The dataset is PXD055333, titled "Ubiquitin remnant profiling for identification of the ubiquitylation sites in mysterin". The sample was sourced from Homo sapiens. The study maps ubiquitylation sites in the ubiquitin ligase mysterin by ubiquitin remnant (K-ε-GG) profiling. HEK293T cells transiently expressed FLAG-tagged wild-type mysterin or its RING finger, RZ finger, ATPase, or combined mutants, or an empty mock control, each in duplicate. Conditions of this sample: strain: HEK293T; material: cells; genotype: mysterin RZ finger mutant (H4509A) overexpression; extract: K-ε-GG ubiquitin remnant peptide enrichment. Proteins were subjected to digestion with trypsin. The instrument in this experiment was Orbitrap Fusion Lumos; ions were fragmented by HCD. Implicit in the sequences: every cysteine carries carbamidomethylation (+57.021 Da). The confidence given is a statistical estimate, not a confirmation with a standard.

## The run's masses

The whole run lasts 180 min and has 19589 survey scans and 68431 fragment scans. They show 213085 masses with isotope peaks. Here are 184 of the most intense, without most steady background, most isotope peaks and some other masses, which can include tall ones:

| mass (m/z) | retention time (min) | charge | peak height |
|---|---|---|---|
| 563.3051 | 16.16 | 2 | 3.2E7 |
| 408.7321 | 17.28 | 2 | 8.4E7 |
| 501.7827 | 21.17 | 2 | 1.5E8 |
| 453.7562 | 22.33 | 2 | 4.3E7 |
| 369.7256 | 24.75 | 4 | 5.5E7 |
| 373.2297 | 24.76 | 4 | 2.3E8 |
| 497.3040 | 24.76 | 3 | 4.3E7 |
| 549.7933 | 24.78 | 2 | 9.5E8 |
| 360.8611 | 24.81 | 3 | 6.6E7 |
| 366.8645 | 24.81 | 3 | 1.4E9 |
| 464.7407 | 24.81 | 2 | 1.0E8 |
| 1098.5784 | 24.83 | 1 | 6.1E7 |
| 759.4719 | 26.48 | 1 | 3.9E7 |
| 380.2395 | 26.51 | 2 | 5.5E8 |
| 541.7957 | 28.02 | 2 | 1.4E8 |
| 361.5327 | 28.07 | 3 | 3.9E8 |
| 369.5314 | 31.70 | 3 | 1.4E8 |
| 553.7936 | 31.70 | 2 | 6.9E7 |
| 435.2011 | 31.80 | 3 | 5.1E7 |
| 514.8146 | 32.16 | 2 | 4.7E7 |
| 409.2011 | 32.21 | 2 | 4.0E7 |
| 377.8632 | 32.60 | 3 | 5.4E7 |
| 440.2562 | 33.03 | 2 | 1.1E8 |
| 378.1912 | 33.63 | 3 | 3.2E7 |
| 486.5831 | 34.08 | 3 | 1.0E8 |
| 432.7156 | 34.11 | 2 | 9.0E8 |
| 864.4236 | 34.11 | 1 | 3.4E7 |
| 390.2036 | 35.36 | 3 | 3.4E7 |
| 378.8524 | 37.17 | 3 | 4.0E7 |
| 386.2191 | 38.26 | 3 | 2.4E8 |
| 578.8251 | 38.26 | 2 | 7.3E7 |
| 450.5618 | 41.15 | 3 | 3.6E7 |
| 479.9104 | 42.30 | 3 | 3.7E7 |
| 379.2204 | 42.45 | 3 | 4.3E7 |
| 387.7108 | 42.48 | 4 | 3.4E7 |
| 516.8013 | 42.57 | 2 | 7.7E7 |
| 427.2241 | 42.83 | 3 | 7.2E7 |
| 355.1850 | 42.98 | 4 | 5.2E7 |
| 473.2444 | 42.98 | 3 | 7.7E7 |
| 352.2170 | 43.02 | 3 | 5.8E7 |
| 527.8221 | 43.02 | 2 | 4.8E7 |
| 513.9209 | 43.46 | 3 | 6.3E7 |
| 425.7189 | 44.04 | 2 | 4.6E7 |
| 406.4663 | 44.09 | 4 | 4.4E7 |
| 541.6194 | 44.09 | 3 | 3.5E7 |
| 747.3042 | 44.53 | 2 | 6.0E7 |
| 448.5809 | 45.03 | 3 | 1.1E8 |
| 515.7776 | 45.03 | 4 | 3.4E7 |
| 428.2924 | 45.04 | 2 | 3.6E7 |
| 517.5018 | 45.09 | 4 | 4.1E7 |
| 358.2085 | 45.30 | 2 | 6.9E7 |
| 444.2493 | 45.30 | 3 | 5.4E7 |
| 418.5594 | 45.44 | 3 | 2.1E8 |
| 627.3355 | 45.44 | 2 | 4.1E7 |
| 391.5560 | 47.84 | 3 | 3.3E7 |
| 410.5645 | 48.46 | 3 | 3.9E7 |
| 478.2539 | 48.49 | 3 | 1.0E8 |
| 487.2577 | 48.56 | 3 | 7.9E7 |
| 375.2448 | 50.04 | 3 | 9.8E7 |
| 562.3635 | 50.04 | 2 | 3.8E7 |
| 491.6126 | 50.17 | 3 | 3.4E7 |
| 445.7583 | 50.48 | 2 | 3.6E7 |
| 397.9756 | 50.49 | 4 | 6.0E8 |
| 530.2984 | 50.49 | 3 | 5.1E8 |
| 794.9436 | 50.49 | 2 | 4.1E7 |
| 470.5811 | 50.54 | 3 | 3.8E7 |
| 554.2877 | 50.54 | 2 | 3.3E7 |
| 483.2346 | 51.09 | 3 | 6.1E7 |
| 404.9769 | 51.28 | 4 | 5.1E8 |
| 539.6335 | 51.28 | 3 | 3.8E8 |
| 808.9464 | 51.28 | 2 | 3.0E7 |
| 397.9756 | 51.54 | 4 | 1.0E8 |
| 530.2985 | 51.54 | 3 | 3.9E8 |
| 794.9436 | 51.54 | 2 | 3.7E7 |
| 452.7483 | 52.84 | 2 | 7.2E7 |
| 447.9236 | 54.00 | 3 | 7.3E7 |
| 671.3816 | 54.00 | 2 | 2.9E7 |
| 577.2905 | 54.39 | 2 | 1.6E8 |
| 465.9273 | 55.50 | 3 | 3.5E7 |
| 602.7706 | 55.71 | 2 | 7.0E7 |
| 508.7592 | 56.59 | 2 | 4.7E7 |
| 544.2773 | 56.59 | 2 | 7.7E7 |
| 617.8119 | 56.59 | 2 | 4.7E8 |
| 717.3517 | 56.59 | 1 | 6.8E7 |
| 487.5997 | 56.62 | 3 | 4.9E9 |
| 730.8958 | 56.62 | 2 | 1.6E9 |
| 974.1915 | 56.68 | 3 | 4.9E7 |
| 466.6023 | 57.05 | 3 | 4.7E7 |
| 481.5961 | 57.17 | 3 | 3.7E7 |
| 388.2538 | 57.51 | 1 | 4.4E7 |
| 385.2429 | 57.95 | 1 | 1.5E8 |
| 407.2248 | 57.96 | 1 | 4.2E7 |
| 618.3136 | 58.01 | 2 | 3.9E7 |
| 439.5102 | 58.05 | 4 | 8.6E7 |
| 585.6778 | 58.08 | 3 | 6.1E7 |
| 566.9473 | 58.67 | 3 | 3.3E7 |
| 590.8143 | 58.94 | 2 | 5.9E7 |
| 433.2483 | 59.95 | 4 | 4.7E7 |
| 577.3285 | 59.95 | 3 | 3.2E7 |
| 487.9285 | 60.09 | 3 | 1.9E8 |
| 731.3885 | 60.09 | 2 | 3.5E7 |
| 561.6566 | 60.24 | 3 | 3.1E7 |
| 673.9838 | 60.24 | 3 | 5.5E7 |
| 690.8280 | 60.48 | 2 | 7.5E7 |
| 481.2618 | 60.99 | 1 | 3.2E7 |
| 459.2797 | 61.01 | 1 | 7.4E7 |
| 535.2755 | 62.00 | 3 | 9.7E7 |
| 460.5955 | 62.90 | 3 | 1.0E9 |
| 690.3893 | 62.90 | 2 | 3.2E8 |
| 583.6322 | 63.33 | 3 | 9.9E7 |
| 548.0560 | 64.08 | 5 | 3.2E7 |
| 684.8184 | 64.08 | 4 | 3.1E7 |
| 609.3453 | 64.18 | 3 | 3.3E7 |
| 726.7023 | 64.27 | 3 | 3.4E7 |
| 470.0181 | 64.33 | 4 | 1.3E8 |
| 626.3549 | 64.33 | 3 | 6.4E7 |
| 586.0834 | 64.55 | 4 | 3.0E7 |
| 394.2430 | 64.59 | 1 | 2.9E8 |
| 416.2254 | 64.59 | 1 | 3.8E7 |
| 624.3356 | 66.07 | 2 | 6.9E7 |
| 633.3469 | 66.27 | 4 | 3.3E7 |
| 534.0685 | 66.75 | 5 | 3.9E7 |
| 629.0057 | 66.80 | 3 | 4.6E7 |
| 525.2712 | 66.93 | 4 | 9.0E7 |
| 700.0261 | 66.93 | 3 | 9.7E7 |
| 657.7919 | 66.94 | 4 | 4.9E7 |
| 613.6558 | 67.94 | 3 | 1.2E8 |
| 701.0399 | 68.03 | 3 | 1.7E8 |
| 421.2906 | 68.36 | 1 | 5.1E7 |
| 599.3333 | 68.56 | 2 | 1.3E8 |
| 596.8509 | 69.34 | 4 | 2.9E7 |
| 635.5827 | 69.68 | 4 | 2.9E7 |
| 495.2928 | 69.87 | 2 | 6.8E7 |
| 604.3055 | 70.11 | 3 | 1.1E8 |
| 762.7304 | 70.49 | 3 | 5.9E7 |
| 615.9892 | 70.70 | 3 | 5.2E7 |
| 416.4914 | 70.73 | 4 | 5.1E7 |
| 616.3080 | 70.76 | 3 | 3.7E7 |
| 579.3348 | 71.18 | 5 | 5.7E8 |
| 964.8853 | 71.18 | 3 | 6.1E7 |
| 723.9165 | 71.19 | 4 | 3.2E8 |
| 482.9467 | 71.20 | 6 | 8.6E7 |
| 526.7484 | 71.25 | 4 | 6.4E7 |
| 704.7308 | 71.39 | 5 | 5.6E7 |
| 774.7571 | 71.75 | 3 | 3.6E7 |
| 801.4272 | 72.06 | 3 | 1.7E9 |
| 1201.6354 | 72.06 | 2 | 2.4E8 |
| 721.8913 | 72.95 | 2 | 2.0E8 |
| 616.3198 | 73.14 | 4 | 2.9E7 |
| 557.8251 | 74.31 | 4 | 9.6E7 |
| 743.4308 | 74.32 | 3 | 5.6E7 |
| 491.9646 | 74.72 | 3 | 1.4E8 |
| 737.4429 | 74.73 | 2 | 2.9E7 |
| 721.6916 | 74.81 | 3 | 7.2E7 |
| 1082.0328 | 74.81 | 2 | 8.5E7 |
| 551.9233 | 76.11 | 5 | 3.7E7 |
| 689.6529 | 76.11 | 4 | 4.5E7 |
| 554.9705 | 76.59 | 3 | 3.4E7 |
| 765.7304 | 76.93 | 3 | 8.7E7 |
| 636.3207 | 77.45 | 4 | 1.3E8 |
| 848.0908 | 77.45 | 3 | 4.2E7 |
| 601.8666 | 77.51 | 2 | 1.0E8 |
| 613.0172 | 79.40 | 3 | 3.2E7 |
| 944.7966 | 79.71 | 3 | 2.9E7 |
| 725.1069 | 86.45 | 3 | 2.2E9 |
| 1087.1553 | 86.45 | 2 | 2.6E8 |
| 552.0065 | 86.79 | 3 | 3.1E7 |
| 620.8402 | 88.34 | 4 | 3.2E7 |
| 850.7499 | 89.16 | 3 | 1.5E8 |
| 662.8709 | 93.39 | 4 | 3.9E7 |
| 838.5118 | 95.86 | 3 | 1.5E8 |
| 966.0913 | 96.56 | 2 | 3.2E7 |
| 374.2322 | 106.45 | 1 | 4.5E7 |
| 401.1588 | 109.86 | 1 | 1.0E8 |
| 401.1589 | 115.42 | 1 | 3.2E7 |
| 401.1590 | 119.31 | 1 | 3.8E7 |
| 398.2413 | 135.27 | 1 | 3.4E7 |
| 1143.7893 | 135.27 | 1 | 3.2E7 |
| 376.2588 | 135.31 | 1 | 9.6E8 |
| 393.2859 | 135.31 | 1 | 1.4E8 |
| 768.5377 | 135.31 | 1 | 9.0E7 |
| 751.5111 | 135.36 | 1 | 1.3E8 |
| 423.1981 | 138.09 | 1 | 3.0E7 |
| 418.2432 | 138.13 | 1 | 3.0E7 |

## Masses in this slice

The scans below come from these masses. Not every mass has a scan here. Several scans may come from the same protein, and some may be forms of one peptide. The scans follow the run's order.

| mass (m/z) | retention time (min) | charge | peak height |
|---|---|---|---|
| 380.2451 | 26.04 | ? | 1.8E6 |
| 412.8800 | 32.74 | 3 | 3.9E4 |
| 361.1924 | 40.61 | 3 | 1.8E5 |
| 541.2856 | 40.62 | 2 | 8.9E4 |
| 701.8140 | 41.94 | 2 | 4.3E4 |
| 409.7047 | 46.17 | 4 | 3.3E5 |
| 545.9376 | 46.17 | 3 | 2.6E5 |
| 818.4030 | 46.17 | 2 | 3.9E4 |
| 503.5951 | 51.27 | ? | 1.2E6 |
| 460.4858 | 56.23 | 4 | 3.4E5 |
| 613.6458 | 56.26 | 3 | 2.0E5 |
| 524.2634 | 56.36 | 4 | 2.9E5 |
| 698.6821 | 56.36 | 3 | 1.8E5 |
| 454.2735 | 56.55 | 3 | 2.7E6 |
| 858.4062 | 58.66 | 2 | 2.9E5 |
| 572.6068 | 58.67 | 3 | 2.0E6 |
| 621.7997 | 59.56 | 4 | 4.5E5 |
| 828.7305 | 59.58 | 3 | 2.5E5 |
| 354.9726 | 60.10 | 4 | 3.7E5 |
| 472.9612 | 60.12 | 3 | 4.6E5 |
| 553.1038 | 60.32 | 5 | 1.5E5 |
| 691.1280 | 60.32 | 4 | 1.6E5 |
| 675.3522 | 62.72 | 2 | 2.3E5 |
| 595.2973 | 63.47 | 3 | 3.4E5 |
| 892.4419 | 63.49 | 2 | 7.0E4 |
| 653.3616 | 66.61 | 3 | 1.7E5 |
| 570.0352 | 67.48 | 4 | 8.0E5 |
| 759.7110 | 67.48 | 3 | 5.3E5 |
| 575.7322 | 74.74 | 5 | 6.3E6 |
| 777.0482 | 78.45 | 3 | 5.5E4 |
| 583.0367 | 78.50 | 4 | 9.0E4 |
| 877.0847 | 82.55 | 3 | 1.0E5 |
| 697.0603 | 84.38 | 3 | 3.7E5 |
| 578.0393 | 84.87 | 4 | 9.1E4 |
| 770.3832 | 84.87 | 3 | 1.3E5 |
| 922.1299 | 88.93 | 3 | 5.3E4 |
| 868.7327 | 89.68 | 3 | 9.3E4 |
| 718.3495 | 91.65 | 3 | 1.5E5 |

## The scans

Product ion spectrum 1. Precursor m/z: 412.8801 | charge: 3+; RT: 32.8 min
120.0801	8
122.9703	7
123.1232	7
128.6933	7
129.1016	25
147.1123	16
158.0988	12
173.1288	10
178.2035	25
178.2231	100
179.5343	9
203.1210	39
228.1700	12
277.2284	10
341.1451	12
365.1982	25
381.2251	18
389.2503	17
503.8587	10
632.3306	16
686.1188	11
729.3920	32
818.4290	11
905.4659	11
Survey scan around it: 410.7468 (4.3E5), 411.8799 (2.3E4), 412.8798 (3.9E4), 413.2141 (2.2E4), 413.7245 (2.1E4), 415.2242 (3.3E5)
Rank 1: KKNSM(+15.99)EEQVK
P(correct): 70%
Protein: Ral guanine nucleotide dissociation stimulator-like 1 (RGL1, Q9NZL6), if the peptide is right
Annotated peaks: b2++ = 129.10 | y1 = 147.11 | y2-H2O = 228.17 | y5 = 632.33

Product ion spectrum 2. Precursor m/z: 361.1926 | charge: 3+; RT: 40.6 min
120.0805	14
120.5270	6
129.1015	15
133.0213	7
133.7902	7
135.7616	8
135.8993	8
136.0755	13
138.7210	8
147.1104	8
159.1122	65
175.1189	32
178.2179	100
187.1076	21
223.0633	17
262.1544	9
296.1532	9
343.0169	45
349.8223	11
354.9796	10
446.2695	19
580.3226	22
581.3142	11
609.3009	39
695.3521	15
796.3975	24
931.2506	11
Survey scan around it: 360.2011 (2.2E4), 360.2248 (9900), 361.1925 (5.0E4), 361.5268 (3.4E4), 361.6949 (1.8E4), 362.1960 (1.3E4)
Rank 1: VSVTDYK(+114.04)R
P(correct): 99%
Protein: Adenylyltransferase and sulfurtransferase MOCS3 (MOCS3, O95396)
Annotated peaks: immonium Y = 136.08 | a2 = 159.11 | y1 = 175.12 | b2 = 187.11 | y3 = 580.32 | y4 = 695.35 | y5 = 796.40

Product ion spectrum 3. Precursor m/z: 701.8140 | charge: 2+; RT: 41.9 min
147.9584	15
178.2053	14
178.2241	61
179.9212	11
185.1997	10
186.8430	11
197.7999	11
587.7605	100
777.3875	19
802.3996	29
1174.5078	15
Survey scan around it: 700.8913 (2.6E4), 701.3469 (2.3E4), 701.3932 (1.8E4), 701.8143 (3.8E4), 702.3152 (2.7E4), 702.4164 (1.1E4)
Rank 1: DIPDCPCGAK(+114.04)R
P(correct): 60%
Protein: Programmed cell death protein 2 (PDCD2, Q16342), if the peptide is right
Annotated peaks: y9++ = 587.76 | y6 = 802.40 | y9 = 1174.51

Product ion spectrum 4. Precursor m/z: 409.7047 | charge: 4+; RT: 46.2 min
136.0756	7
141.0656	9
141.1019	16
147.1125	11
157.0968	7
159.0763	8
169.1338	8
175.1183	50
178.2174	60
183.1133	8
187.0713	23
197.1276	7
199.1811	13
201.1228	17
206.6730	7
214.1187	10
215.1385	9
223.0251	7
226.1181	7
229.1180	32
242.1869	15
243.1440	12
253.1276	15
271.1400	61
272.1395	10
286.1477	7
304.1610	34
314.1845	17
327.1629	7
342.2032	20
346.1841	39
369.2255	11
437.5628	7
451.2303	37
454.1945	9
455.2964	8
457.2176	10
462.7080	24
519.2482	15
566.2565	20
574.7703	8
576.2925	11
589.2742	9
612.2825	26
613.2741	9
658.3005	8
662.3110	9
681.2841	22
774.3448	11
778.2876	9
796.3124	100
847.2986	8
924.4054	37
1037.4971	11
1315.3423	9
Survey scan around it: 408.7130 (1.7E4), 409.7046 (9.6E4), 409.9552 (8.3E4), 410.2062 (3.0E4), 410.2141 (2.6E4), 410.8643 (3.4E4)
Rank 1: AK(+114.04)VGELKDDDFER
P(correct): 99%
Protein: Dual specificity mitogen-activated protein kinase kinase 2 (MAP2K2, P36507)
Annotated peaks: internal VG = 157.10 | internal GE-CO = 159.08 | y1 = 175.12 | internal GE = 187.07 | y3++ = 226.12 | internal LK = 242.19 | y2-H2O = 286.15 | y2 = 304.16 | b2 = 314.18 | y3 = 451.23 | y7-NH3++ = 454.19 | y7++ = 462.71 | y8++ = 519.25 | y4 = 566.26 | y9-H2O++ = 574.77 | y10++ = 612.28 | y5 = 681.28 | y6 = 796.31 | y7 = 924.41 | y8 = 1037.50

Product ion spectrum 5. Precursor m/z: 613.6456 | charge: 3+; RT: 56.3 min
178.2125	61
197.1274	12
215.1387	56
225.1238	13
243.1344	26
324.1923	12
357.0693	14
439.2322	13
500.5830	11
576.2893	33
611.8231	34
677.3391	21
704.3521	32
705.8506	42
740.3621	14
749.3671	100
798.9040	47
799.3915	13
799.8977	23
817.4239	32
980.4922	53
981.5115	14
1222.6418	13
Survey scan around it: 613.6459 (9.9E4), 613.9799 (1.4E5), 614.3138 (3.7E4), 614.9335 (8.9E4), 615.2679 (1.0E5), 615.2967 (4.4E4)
Rank 1: EIVSGMK(+114.04)YIQHTYR
P(correct): 99%
Protein: Rho GDP-dissociation inhibitor 1 (ARHGDIA, P52565)
Annotated peaks: a2 = 215.14 | b2-H2O = 225.12 | b2 = 243.13 | b3-H2O = 324.19 | y3 = 439.23 | y4 = 576.29 | y8++ = 611.82 | y9++ = 677.34 | y5 = 704.35 | y10++ = 705.85 | y11-H2O++ = 740.36 | y11++ = 749.37 | y12++ = 798.90 | y6 = 817.42 | y7 = 980.49 | y8 = 1222.64

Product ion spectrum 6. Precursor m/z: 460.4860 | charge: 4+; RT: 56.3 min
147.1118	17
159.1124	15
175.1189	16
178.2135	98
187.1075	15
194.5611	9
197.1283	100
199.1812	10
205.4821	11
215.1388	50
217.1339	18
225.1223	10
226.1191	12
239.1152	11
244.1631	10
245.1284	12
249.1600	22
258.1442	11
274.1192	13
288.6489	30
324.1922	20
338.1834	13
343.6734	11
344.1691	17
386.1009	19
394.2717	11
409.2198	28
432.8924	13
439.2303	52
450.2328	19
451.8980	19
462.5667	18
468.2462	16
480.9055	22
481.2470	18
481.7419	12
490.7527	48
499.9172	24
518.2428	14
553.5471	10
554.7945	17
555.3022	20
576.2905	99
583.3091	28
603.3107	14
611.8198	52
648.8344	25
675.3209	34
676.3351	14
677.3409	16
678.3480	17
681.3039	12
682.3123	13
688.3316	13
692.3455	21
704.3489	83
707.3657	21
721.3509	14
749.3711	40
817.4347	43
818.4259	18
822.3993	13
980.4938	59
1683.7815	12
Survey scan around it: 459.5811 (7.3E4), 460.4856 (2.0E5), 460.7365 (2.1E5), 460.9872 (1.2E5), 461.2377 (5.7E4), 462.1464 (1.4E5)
The same neutral mass as scan 5, in a different charge state and at about the same time. Shared peaks include that scan's y3, y4, y5, y6, y7, y8++, y9++ and y11++.
Rank 1: EIVSGMK(+114.04)YIQHTYR
P(correct): 99%
Protein: Rho GDP-dissociation inhibitor 1 (ARHGDIA, P52565)
Annotated peaks: internal VS-CO = 159.11 | y1 = 175.12 | internal VS = 187.11 | a2 = 215.14 | b2-H2O = 225.12 | internal HT = 239.12 | y4++ = 288.65 | b3-H2O = 324.19 | y2 = 338.18 | y5-H2O++ = 343.67 | y5-NH3++ = 344.17 | y6++ = 409.22 | y3 = 439.23 | y9+++ = 451.90 | b5-H2O = 468.25 | y7-H2O++ = 481.74 | y7++ = 490.75 | y11+++ = 499.92 | internal SGMK(+114.04) = 518.24 | y4 = 576.29 | y8-NH3++ = 603.31 | y8++ = 611.82 | y9++ = 677.34 | b11-NH3++ = 692.35 | y5 = 704.35 | y11++ = 749.37 | y6 = 817.43 | y7 = 980.49

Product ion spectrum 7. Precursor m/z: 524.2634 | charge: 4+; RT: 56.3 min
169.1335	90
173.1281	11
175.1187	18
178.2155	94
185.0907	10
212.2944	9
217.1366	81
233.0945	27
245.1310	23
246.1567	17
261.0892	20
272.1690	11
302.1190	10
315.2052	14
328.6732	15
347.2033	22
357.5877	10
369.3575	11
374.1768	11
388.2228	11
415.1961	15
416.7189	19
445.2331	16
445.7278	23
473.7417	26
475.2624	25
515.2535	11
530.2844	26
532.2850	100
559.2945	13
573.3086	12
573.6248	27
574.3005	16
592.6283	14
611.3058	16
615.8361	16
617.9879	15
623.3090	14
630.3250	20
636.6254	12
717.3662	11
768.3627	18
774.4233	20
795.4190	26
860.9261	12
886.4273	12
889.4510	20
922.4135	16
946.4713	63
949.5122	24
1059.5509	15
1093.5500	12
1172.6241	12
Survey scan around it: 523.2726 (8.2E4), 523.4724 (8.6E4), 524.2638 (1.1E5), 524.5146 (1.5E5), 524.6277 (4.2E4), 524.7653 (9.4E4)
Rank 1: LMEMSKDSLLGDK(+114.04)GQTAR
P(correct): 99%
Protein: DNA replication licensing factor MCM7 (MCM7, P33993)
Annotated peaks: y1 = 175.12 | a2 = 217.14 | internal ME-CO = 233.09 | b2 = 245.13 | y2 = 246.16 | internal ME = 261.09 | y3 = 347.20 | b3 = 374.18 | internal GDK(+114.04) = 415.20 | y7++ = 445.23 | y8++ = 473.74 | y4 = 475.26 | y5-NH3 = 515.25 | y9++ = 530.28 | y5 = 532.29 | y15+++ = 574.30 | y6 = 774.42 | y14++ = 795.42 | y15++ = 860.93 | y7 = 889.45 | b8 = 922.41 | y8 = 946.47 | y9 = 1059.55 | y10 = 1172.62

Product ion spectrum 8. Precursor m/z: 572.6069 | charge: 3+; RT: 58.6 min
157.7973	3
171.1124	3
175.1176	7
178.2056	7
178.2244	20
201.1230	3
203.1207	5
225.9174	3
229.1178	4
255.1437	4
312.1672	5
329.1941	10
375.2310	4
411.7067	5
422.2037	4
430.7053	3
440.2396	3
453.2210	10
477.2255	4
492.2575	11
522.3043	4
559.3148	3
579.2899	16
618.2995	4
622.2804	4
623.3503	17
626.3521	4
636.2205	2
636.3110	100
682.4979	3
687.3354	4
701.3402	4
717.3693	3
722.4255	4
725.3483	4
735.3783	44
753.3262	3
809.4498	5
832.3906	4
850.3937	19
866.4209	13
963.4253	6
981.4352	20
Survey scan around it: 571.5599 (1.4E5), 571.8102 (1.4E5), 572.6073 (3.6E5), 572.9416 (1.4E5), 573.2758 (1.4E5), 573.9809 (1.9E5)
Rank 1: IDK(+114.04)TDYMVGSYGPR
P(correct): 99%
Protein: Rho GDP-dissociation inhibitor 1 (ARHGDIA, P52565)
Annotated peaks: y1 = 175.12 | a2 = 201.12 | b2 = 229.12 | y2-NH3 = 255.14 | y3-NH3 = 312.17 | y3 = 329.19 | y4 = 492.26 | y5 = 579.29 | y6-H2O = 618.30 | internal K(+114.04)TDY = 622.28 | y6 = 636.31 | b5 = 687.34 | y7-H2O = 717.37 | y7 = 735.38 | b6-H2O = 832.39 | b6 = 850.39 | y8 = 866.42 | b7-H2O = 963.43 | b7 = 981.44

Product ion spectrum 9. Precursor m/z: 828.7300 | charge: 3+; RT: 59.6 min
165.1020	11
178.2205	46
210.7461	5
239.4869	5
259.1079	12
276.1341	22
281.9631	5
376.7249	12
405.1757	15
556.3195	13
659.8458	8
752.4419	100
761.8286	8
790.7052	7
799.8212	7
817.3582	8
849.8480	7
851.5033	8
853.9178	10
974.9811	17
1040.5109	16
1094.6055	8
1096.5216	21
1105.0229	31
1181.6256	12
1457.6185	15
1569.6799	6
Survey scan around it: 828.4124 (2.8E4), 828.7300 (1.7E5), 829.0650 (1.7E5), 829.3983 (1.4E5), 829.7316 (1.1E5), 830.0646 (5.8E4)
Rank 1: FQEMK(+114.04)MQEHSDQVPVGNIPR
P(correct): 99%
Protein: DNA replication licensing factor MCM7 (MCM7, P33993)
Annotated peaks: b2-NH3 = 259.11 | b2 = 276.13 | y7++ = 376.72 | b3 = 405.18 | y5 = 556.32 | y12++ = 659.85 | y7 = 752.44 | y8 = 851.50 | y15++ = 853.92 | y16++ = 974.98 | y17++ = 1040.51 | y10 = 1094.61 | y18-NH3++ = 1096.52 | y18++ = 1105.02 | y11 = 1181.63

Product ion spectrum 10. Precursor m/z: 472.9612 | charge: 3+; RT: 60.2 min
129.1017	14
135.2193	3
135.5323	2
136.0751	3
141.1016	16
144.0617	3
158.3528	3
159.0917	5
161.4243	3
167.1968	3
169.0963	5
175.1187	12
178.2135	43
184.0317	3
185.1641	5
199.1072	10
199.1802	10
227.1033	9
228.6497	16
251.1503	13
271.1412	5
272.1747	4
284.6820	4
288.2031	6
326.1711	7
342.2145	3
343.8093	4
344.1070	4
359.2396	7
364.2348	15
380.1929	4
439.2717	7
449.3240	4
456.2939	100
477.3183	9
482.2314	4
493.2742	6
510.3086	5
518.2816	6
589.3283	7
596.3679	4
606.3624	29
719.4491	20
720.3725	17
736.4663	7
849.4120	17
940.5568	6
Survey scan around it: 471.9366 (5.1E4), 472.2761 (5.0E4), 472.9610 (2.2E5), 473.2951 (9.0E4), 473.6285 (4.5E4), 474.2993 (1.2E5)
Rank 1: LIHLEIK(+114.04)PAIR
P(correct): 99%
Protein: Dual specificity mitogen-activated protein kinase kinase 2 (MAP2K2, P36507) (or a close relative)
Annotated peaks: internal PA-CO = 141.10 | internal PA = 169.10 | y1 = 175.12 | a2 = 199.18 | y4++ = 228.65 | internal IH = 251.15 | y2 = 288.20 | y3-NH3 = 342.21 | y3 = 359.24 | b3 = 364.23 | internal HLE = 380.19 | a4 = 449.32 | y4 = 456.29 | b4 = 477.32 | internal IHLE = 493.27 | b5 = 606.36 | b6 = 719.45 | y7 = 940.56

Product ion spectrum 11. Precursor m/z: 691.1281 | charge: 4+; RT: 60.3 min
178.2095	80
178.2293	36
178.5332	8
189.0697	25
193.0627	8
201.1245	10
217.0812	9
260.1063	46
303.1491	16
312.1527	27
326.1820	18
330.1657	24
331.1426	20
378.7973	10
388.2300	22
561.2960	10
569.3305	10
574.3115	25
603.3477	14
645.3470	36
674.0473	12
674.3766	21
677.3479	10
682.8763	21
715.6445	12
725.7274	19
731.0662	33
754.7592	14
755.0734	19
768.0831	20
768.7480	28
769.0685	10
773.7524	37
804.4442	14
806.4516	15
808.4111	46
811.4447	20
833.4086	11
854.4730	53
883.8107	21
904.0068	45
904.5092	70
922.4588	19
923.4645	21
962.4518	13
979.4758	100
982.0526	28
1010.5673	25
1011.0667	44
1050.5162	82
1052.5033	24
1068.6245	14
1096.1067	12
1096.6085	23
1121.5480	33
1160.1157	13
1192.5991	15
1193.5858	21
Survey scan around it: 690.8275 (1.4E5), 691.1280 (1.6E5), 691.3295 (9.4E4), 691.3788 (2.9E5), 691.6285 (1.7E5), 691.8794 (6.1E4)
Rank 1: ISELGAGNGGVVTK(+114.04)VQHRPSGLIMAR
P(correct): 90%
Protein: Dual specificity mitogen-activated protein kinase kinase 2 (MAP2K2, P36507)
Annotated peaks: b2 = 201.12 | b3-H2O = 312.15 | b3 = 330.17 | y18+++ = 674.05 | y12-NH3++ = 674.38 | y12++ = 682.88 | y20+++ = 731.07 | y21+++ = 754.76 | y22+++ = 773.75 | y23+++ = 811.44 | y14++ = 854.47 | y15++ = 904.01 | y15++ iso1 = 904.51 | y17++ = 982.05 | y18++ = 1010.57 | y18++ iso1 = 1011.07 | y20++ = 1096.11 | y20++ iso1 = 1096.61 | y22++ = 1160.12
Probable co-eluting peptide: GMAAAGNYAWVNR, charge 2, m/z 690.83; its peaks: b2 = 189.07 | b3 = 260.11 | b4 = 331.14 | y3 = 388.23 | y4 = 574.31 | y5 = 645.35 | y6 = 808.41 | y8 = 979.48 | y9 = 1050.52 | y10 = 1121.55

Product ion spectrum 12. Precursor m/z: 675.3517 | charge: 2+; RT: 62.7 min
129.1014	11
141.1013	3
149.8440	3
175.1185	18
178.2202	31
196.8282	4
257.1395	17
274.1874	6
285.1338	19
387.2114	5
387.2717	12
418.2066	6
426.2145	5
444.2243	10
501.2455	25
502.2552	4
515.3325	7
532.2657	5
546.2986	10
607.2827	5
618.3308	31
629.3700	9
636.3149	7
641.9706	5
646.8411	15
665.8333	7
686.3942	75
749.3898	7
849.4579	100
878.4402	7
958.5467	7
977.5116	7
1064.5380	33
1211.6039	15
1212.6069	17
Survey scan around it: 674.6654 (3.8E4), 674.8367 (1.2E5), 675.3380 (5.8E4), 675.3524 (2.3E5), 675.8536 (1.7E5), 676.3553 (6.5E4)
Rank 1: (-17.03)-QFK(+114.04)YGNQLVR
P(correct): 99%
Protein: DNA replication licensing factor MCM7 (MCM7, P33993)
Annotated peaks: y1 = 175.12 | y2 = 274.19 | y3 = 387.27 | b3 = 501.25 | y4 = 515.33 | y8++ = 546.30 | y5 = 629.37 | y6 = 686.39 | y7 = 849.46
Probable co-eluting peptide: HFSVEGQLEFR, charge 2, m/z 674.84; its peaks: b2 = 285.13 | y6 = 749.39 | y7 = 878.44 | y8 = 977.51 | y9 = 1064.54 | y10 = 1211.60

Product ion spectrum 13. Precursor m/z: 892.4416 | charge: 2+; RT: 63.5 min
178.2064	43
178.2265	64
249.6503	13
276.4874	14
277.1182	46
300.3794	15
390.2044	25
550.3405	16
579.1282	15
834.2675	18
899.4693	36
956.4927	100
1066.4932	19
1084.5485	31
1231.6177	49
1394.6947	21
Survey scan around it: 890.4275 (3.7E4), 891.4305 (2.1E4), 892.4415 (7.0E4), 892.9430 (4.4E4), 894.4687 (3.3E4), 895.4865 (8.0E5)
Rank 1: FELYFQGPSSNK(+114.04)PR
P(correct): 90%
Protein: DNA replication licensing factor MCM7 (MCM7, P33993)
Annotated peaks: b2 = 277.12 | b3 = 390.20 | y7 = 899.47 | y8 = 956.49 | y9 = 1084.55 | y10 = 1231.62

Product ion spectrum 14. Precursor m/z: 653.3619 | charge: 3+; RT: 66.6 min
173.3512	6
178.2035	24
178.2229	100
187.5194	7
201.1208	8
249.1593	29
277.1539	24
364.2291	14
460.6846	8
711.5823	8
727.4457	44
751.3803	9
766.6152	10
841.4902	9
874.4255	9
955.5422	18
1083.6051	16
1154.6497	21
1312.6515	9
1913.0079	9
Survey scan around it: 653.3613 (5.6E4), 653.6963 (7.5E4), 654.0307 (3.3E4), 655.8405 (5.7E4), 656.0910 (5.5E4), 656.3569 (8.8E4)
Rank 1: IYVGNASVAQDIPK(+114.04)LQK
P(correct): 85%
Protein: Dual specificity protein phosphatase 3 (DUSP3, P51452)
Annotated peaks: a2 = 249.16 | b2 = 277.15 | y5++ = 364.23 | y5 = 727.45 | y7 = 955.54 | y8 = 1083.61 | y9 = 1154.65

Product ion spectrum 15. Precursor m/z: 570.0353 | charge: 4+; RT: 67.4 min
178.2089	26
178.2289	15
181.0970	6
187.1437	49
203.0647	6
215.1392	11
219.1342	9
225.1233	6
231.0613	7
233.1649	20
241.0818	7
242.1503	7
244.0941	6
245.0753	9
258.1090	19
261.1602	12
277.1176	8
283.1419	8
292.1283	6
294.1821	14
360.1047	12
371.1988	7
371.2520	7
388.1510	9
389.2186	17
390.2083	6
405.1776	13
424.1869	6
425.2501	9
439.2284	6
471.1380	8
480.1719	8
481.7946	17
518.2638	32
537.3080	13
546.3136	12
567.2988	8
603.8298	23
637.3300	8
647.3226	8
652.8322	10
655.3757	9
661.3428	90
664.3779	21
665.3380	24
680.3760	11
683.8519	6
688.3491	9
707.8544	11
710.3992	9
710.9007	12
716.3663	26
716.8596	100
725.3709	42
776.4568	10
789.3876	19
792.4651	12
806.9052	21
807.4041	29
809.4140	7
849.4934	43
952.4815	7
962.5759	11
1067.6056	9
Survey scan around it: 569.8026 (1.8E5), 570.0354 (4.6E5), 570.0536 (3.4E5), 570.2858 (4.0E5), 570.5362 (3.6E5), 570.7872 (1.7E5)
Rank 1: FLQEFYQDDELGKK(+114.04)QFK
P(correct): 95%
Protein: DNA replication licensing factor MCM7 (MCM7, P33993)
Annotated peaks: internal DD-CO = 203.06 | internal DD = 231.06 | a2 = 233.16 | internal LQ = 242.15 | internal QD = 244.09 | internal DE = 245.08 | internal QE = 258.11 | b2 = 261.16 | internal EF = 277.12 | internal YQ = 292.13 | y2 = 294.18 | internal DDE = 360.10 | b3 = 389.22 | internal QEF = 405.18 | y6++ = 425.25 | y7++ = 481.79 | b4 = 518.26 | y8-H2O++ = 537.31 | y8++ = 546.31 | y9++ = 603.83 | b5-H2O = 647.32 | y10-NH3++ = 652.83 | y10++ = 661.34 | y4 = 664.38 | b5 = 665.34 | y11-H2O++ = 716.37 | y11-NH3++ = 716.86 | y11++ = 725.37 | y5 = 792.47 | y12++ = 806.91 | y12++ iso1 = 807.40 | y6 = 849.49 | y7 = 962.58

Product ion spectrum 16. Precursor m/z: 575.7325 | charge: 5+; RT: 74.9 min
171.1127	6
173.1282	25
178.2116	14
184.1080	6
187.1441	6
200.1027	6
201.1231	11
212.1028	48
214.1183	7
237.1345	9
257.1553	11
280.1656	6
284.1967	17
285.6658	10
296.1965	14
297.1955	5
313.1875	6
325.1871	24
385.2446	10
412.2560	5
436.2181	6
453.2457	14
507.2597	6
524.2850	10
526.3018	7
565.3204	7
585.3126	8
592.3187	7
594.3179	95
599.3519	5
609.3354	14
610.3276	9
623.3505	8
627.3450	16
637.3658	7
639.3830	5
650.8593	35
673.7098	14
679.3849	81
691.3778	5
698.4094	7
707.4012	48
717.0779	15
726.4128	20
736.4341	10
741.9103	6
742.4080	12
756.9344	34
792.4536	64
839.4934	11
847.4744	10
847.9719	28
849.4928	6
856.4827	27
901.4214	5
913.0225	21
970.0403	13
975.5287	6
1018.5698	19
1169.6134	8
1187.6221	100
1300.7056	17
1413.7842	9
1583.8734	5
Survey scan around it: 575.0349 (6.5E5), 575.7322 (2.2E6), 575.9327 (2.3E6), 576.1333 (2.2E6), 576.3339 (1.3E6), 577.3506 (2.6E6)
Rank 1: no reliable match

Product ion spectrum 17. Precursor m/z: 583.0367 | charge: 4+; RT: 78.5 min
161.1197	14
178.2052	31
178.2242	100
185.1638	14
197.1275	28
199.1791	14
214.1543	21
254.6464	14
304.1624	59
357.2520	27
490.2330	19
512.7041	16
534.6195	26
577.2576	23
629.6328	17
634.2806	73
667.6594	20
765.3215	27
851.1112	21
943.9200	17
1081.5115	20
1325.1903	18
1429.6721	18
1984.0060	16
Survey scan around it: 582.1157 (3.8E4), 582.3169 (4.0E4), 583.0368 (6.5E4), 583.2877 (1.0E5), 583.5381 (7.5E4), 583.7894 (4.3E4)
Rank 1: QISPQEFIHELK(+114.04)MGSADER
P(correct): 90%
Protein: Protein diaphanous homolog 3 (DIAPH3, Q9NSV4)
Annotated peaks: a2 = 214.15 | y2 = 304.16 | y5 = 577.26 | y6 = 634.28 | y16+++ = 667.66 | y7 = 765.32

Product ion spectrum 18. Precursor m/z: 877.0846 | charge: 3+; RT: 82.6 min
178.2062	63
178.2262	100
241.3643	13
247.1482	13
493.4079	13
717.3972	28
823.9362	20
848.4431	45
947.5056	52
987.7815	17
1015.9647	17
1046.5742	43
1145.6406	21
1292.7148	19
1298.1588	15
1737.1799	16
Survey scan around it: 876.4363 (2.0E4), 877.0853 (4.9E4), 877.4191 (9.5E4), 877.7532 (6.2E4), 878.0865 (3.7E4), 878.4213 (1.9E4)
Rank 1: SEYSNLCEPEQFVVVMSNVK(+114.04)R
P(correct): 90%
Protein: Protein diaphanous homolog 3 (DIAPH3, Q9NSV4)
Annotated peaks: y5 = 717.40 | y13++ = 823.94 | y6 = 848.44 | y7 = 947.51 | y8 = 1046.57 | y9 = 1145.64 | y10 = 1292.71

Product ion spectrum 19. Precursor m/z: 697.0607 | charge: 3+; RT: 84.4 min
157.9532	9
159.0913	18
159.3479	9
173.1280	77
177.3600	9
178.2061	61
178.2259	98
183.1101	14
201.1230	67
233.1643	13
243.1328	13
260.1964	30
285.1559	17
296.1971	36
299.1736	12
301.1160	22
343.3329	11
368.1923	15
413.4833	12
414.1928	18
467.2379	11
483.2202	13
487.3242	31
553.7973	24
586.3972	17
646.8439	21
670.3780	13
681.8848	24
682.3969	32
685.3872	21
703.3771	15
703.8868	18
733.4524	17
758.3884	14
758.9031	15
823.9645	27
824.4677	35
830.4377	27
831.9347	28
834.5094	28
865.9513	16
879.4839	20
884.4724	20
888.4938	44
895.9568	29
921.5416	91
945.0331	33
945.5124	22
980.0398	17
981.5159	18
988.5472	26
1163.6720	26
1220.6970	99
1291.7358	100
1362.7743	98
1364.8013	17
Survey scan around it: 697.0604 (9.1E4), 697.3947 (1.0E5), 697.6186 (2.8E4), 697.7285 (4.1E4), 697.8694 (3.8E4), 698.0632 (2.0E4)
Rank 1: ISIEGNIAAGK(+114.04)STFVNILK
P(correct): 99%
Protein: Deoxycytidine kinase (DCK, P27707)
Annotated peaks: a2 = 173.13 | b2-H2O = 183.11 | b2 = 201.12 | internal IE = 243.13 | y2 = 260.20 | internal GNI = 285.16 | b3-H2O = 296.20 | internal NIA = 299.17 | internal EGN = 301.12 | y4 = 487.32 | y5 = 586.40 | y12++ = 681.88 | y6 = 733.45 | y15++ = 823.96 | y15++ iso1 = 824.47 | y7 = 834.51 | y16-H2O++ = 879.48 | y16++ = 888.49 | y8 = 921.54 | y17++ = 945.03 | y18-NH3++ = 980.04 | y18++ = 988.55 | y9 = 1163.67 | y10 = 1220.70 | y11 = 1291.74 | y12 = 1362.77

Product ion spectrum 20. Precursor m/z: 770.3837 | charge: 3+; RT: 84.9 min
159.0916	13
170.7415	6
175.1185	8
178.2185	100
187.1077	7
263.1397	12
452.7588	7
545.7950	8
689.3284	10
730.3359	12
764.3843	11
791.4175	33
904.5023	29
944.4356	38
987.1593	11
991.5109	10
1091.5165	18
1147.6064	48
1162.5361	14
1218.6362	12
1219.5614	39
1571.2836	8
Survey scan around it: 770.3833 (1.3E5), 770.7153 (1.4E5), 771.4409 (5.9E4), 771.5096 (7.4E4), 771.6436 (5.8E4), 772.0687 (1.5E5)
Rank 1: RSEVEEVDFAGWLCK(+114.04)TLR
P(correct): 90%
Protein: Dual specificity mitogen-activated protein kinase kinase 2 (MAP2K2, P36507)
Annotated peaks: immonium W = 159.09 | y1 = 175.12 | y6++ = 452.76 | y7++ = 545.80 | b6 = 730.34 | prec-H2O+++ = 764.38 | y5 = 791.42 | y6 = 904.50 | b8 = 944.44 | b9 = 1091.52 | y8 = 1147.61 | b10 = 1162.54 | y9 = 1218.64 | b11 = 1219.56

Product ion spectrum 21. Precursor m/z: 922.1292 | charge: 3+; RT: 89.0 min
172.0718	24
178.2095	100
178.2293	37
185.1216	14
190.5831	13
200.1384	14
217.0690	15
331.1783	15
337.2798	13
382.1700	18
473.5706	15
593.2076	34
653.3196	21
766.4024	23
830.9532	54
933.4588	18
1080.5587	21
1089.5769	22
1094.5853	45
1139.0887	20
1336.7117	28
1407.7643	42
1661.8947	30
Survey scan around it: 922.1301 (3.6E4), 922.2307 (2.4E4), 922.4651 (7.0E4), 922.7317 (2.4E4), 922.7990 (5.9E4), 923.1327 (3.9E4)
Rank 1: GNINICLM(+15.99)GDPGVAK(+114.04)SQLLSYIDR
P(correct): 90%
Protein: DNA replication licensing factor MCM7 (MCM7, P33993)
Annotated peaks: b2 = 172.07 | b4-NH3 = 382.17 | y5 = 653.32 | y6 = 766.40 | y14++ = 830.95 | y9 = 1094.59 | y10 = 1336.71 | y11 = 1407.76

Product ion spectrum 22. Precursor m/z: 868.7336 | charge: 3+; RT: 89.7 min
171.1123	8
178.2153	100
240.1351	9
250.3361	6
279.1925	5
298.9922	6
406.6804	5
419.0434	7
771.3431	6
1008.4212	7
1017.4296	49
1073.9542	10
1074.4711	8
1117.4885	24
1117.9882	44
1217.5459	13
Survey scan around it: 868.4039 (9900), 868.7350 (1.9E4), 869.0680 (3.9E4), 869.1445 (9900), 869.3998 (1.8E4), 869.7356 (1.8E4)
Rank 1: GIGGM(+15.99)K(+114.04)PSM(+15.99)SDTNLAEAGHFFYK
P(correct): 30%
Next best: GIGGM(+15.99)KPSM(+15.99)SDTNLAEAGHFFYK(+114.04) 15%
Too few site-determining ions to place the modification firmly.
Protein: Protein piccolo (PCLO, Q9Y6V0), if the peptide is right
Annotated peaks, taking the likeliest candidate: b2 = 171.11 | b20++ = 1074.47 | y21++ = 1217.55

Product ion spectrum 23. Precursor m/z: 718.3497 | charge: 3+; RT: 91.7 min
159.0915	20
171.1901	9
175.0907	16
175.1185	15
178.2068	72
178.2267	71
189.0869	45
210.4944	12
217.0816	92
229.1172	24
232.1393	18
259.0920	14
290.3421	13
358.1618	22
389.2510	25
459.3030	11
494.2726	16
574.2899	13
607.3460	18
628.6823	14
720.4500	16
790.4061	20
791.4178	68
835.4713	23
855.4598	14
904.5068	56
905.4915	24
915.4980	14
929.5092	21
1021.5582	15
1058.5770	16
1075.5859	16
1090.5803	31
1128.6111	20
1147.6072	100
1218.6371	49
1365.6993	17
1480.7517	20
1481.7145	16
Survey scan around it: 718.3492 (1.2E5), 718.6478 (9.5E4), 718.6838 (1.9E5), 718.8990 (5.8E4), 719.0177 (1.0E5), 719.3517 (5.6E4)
Against scan 20, the neutral mass is about 156.10 Da lighter. Shared peaks include scan 20's y1, y5, y6, y8 and y9.
Rank 1: SEVEEVDFAGWLCK(+114.04)TLR
P(correct): 99%
Protein: Dual specificity mitogen-activated protein kinase kinase 2 (MAP2K2, P36507)
Annotated peaks: immonium W = 159.09 | y1 = 175.12 | a2 = 189.09 | b2 = 217.08 | internal EV = 229.12 | internal EE = 259.09 | internal EVE = 358.16 | y3 = 389.25 | y12++ = 790.41 | y5 = 791.42 | y6 = 904.51 | y7 = 1090.58 | y8 = 1147.61 | y9 = 1218.64 | y10 = 1365.70 | y11 = 1480.75

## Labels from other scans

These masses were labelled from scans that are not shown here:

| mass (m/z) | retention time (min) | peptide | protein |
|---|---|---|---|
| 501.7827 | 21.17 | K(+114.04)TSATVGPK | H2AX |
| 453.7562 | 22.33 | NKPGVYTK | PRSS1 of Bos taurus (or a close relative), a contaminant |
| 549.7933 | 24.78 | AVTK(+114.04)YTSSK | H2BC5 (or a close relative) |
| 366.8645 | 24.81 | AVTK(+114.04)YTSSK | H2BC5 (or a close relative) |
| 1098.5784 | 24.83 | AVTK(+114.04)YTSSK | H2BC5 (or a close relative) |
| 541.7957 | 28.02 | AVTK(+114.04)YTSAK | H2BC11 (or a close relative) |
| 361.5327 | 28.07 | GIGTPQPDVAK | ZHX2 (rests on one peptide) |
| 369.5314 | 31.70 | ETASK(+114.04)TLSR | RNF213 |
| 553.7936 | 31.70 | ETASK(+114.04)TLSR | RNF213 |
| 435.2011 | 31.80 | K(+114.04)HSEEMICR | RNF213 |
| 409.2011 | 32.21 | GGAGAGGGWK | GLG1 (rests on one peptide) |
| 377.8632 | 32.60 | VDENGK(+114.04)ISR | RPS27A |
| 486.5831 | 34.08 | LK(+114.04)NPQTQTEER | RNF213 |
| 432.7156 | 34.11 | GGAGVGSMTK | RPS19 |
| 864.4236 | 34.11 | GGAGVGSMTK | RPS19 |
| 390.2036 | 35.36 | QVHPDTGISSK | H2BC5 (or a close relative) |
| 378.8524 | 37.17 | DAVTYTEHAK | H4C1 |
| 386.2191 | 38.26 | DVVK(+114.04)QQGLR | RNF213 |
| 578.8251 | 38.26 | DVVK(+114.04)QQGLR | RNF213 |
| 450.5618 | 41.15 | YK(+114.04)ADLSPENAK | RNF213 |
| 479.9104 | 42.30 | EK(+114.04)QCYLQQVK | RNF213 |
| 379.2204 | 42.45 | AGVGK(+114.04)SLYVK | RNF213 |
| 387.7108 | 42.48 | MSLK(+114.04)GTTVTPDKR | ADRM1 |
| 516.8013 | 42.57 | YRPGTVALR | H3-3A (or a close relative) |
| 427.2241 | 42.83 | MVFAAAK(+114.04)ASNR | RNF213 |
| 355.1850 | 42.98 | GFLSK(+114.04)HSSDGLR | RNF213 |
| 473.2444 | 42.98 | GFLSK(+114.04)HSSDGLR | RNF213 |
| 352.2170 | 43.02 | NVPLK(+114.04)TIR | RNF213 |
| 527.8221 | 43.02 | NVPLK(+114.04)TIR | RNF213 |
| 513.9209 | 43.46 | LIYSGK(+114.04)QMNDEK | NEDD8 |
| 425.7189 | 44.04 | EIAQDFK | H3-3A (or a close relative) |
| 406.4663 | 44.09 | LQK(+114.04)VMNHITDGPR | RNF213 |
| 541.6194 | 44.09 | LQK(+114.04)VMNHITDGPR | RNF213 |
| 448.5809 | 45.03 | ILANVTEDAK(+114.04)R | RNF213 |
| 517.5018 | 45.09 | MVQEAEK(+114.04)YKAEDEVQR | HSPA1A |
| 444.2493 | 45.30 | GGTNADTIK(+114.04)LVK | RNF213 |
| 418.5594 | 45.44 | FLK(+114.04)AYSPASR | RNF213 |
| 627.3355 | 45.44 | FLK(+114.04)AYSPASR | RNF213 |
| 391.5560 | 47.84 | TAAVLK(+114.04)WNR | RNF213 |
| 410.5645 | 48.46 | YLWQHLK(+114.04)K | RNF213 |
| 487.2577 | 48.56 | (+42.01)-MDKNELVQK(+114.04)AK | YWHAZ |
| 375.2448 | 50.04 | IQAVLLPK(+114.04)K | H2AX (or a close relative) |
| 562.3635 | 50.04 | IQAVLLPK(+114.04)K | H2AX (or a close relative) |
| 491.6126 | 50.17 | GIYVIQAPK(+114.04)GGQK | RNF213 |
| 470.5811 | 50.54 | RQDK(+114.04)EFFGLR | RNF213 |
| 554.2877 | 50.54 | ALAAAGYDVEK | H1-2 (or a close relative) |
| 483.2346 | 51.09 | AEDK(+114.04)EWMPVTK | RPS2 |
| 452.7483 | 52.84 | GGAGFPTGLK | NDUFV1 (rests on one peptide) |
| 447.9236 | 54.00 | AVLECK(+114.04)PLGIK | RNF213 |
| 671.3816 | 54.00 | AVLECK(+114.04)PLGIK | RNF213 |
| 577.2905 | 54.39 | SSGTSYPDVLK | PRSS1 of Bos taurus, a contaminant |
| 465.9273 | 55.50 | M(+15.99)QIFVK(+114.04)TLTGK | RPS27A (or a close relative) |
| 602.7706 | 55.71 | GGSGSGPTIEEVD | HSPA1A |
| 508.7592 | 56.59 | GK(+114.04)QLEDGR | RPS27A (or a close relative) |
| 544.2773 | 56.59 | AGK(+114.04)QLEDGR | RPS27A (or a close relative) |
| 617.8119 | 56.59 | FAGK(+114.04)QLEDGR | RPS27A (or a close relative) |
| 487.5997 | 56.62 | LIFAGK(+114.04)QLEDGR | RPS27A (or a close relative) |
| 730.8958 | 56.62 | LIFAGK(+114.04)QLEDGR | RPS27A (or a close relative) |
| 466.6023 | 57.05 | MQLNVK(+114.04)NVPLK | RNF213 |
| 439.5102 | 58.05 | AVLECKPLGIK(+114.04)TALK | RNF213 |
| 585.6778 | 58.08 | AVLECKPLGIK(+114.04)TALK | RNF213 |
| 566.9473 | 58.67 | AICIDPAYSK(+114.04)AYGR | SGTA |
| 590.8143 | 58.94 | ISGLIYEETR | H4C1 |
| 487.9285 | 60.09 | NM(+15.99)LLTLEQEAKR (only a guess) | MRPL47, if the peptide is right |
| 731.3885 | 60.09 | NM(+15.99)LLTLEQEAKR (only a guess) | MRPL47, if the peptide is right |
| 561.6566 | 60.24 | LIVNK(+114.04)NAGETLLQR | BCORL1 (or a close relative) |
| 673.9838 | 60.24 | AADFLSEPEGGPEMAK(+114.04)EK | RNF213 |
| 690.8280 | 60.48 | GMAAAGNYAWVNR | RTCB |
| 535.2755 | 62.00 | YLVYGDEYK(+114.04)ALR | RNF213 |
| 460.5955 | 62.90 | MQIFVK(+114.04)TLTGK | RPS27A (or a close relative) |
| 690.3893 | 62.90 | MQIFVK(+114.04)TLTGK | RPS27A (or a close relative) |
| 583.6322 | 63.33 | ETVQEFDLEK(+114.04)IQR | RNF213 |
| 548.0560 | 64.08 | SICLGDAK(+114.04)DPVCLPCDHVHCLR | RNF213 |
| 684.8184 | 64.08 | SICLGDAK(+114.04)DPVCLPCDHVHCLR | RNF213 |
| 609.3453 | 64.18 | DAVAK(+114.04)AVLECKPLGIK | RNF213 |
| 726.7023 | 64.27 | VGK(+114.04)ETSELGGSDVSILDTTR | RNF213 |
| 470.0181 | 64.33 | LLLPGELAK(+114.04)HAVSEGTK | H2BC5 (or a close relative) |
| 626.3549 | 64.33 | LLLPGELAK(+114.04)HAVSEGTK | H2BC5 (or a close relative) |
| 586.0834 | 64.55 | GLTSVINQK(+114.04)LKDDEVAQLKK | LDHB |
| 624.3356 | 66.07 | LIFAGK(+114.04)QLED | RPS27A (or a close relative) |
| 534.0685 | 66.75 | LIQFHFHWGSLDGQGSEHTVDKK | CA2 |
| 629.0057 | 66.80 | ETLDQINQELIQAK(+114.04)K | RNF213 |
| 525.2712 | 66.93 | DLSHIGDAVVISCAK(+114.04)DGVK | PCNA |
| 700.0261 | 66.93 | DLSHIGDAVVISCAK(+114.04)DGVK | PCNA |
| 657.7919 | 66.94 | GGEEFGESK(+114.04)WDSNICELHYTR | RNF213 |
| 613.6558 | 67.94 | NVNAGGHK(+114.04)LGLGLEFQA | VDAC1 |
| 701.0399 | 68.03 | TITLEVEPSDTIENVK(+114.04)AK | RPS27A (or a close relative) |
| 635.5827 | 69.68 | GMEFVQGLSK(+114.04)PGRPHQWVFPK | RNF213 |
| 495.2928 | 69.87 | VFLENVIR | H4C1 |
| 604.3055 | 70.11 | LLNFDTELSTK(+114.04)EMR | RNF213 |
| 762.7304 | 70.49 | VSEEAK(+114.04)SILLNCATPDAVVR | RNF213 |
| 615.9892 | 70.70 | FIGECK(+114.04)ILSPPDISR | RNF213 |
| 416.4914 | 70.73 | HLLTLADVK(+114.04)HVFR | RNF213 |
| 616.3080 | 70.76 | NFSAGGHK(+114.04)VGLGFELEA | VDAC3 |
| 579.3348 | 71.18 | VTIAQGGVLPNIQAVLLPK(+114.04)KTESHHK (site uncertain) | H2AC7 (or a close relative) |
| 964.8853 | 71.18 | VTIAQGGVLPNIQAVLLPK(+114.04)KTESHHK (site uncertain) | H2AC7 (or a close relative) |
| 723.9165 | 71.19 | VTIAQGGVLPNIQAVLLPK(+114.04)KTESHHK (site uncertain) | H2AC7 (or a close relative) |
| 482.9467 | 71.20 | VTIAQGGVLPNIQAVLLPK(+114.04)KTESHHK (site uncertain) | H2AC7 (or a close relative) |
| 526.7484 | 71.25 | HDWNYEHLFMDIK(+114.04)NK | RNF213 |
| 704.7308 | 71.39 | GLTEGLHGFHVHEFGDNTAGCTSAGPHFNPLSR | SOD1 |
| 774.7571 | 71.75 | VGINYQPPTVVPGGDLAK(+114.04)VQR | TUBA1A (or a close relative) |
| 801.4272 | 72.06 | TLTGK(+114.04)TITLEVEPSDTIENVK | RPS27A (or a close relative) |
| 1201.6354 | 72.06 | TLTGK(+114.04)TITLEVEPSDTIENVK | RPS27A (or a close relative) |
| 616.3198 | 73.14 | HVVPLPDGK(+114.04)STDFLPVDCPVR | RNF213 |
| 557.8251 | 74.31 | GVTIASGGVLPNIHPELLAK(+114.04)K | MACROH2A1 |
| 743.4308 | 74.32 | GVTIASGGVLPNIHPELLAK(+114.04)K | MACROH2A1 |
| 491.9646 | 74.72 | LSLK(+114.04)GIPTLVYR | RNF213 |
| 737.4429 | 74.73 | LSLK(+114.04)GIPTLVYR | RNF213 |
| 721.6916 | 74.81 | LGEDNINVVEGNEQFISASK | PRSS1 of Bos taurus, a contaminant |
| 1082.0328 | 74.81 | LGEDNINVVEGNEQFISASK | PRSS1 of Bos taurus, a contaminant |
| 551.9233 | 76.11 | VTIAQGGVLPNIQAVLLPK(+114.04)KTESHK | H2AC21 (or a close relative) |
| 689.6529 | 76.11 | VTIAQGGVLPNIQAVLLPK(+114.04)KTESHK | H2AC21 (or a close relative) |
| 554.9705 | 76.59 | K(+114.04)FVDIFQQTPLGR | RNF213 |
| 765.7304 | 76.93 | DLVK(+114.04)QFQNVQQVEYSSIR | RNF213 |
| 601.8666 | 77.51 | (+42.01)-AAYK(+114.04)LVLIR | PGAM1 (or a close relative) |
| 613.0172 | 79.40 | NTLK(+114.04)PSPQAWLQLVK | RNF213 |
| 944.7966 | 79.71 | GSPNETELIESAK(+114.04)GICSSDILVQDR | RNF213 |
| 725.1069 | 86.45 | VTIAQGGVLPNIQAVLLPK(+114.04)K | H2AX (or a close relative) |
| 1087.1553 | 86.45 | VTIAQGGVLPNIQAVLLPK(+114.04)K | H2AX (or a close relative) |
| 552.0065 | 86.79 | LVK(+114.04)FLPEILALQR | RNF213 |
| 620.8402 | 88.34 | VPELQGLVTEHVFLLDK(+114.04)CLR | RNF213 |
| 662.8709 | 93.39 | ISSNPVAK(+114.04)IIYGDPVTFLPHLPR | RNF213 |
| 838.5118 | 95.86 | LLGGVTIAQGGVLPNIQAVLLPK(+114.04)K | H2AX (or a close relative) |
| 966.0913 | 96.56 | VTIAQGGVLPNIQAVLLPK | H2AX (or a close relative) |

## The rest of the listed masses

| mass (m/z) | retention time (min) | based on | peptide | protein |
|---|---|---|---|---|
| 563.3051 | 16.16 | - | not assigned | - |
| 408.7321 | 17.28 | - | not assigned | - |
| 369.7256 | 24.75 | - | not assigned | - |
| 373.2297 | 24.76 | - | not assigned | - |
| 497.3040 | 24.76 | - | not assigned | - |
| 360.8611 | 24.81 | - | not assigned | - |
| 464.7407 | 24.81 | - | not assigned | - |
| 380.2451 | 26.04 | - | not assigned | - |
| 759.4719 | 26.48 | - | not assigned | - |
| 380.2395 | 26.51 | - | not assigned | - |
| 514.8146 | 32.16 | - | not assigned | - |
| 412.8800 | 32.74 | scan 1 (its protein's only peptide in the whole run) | KKNSM(+15.99)EEQVK (uncertain) | RGL1, if the peptide is right (rests on one peptide) |
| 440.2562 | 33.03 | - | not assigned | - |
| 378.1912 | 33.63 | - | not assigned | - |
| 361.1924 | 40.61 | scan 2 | VSVTDYK(+114.04)R | MOCS3 |
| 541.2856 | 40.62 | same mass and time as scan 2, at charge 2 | VSVTDYK(+114.04)R | MOCS3 |
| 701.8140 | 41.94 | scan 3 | DIPDCPCGAK(+114.04)R (uncertain) | PDCD2, if the peptide is right |
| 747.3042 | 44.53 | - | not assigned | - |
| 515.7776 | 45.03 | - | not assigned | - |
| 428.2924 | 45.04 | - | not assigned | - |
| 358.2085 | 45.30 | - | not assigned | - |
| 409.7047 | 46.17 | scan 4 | AK(+114.04)VGELKDDDFER | MAP2K2 |
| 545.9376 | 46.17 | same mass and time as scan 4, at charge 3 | AK(+114.04)VGELKDDDFER | MAP2K2 |
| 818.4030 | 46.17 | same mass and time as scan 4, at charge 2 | AK(+114.04)VGELKDDDFER | MAP2K2 |
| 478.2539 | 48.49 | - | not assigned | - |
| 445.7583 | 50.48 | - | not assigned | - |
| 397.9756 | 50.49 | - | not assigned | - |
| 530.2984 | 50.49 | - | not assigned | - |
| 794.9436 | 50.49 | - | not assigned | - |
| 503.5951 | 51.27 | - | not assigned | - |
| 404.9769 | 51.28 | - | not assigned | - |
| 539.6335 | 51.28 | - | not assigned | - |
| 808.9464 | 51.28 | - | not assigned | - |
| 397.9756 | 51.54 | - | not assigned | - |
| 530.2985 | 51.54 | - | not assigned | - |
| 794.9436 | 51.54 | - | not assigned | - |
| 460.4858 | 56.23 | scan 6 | EIVSGMK(+114.04)YIQHTYR | ARHGDIA |
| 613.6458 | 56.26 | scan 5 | EIVSGMK(+114.04)YIQHTYR | ARHGDIA |
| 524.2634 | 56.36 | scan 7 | LMEMSKDSLLGDK(+114.04)GQTAR | MCM7 |
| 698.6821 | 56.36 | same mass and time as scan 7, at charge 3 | LMEMSKDSLLGDK(+114.04)GQTAR | MCM7 |
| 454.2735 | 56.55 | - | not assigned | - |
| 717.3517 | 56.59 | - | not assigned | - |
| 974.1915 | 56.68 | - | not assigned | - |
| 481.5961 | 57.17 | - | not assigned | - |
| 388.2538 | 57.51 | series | likely a PEG-type polymer or detergent, one of a series 44.026 Da apart in neutral mass | - |
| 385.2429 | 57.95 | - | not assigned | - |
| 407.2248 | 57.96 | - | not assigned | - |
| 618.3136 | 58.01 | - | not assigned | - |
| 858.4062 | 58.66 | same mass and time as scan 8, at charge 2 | IDK(+114.04)TDYMVGSYGPR | ARHGDIA |
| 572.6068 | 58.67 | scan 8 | IDK(+114.04)TDYMVGSYGPR | ARHGDIA |
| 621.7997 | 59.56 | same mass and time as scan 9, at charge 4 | FQEMK(+114.04)MQEHSDQVPVGNIPR | MCM7 |
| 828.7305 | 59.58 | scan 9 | FQEMK(+114.04)MQEHSDQVPVGNIPR | MCM7 |
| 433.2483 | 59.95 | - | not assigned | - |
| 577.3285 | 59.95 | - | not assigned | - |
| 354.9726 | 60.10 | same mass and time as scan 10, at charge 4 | LIHLEIK(+114.04)PAIR | MAP2K2 (or a close relative) |
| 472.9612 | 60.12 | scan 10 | LIHLEIK(+114.04)PAIR | MAP2K2 (or a close relative) |
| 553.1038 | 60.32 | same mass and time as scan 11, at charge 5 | ISELGAGNGGVVTK(+114.04)VQHRPSGLIMAR | MAP2K2 |
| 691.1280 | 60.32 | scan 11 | ISELGAGNGGVVTK(+114.04)VQHRPSGLIMAR | MAP2K2 |
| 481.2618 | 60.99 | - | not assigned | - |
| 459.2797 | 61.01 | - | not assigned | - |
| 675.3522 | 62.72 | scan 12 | (-17.03)-QFK(+114.04)YGNQLVR | MCM7 |
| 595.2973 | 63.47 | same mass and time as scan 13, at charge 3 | FELYFQGPSSNK(+114.04)PR | MCM7 |
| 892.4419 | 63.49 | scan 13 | FELYFQGPSSNK(+114.04)PR | MCM7 |
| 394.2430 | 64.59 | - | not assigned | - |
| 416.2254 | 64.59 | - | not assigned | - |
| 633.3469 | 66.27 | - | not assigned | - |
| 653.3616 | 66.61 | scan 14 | IYVGNASVAQDIPK(+114.04)LQK | DUSP3 |
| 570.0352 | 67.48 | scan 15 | FLQEFYQDDELGKK(+114.04)QFK | MCM7 |
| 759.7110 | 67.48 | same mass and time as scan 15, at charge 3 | FLQEFYQDDELGKK(+114.04)QFK | MCM7 |
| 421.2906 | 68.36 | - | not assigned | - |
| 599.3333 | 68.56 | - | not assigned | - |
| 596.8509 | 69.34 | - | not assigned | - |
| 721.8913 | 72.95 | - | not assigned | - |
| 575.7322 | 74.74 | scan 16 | not assigned | - |
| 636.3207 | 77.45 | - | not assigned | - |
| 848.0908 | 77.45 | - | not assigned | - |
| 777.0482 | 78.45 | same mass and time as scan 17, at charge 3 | QISPQEFIHELK(+114.04)MGSADER | DIAPH3 |
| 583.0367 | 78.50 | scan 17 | QISPQEFIHELK(+114.04)MGSADER | DIAPH3 |
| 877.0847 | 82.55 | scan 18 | SEYSNLCEPEQFVVVMSNVK(+114.04)R | DIAPH3 |
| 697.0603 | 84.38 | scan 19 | ISIEGNIAAGK(+114.04)STFVNILK | DCK |
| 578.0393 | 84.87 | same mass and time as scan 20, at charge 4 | RSEVEEVDFAGWLCK(+114.04)TLR | MAP2K2 |
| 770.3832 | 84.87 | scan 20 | RSEVEEVDFAGWLCK(+114.04)TLR | MAP2K2 |
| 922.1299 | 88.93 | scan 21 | GNINICLM(+15.99)GDPGVAK(+114.04)SQLLSYIDR | MCM7 |
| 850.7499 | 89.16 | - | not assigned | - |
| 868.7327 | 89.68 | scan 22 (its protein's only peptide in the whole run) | GIGGM(+15.99)K(+114.04)PSM(+15.99)SDTNLAEAGHFFYK (only a guess) | PCLO, if the peptide is right (rests on one peptide) |
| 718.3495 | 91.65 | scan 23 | SEVEEVDFAGWLCK(+114.04)TLR | MAP2K2 |
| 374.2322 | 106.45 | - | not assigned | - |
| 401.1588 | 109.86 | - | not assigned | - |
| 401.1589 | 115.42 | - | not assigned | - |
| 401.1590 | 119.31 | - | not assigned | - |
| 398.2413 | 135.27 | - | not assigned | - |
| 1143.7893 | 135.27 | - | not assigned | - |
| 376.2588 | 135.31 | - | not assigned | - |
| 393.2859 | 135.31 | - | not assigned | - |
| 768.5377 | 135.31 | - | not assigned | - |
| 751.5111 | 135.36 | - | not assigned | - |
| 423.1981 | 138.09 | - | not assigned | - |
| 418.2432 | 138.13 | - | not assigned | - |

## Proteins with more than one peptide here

- Scans 4, 10, 11, 20 and 23: 5 peptides of Dual specificity mitogen-activated protein kinase kinase 2 (MAP2K2, P36507). These scans cover residues 62-100, 102-112 and 371-388 of its 400 residues. 1 of the peptides could also come from a close relative.
- Scans 5, 6 and 8: 2 peptides of Rho GDP-dissociation inhibitor 1 (ARHGDIA, P52565). These scans cover residues 121-134 and 139-152 of its 204 residues.
- Scans 7, 9, 12, 13, 15 and 21: 6 peptides of DNA replication licensing factor MCM7 (MCM7, P33993). These scans cover residues 16-39, 134-147, 232-251, 373-396 and 636-653 of its 719 residues.
- Scans 17 and 18: 2 peptides of Protein diaphanous homolog 3 (DIAPH3, Q9NSV4). These scans cover residues 173-191 and 775-795 of its 1193 residues.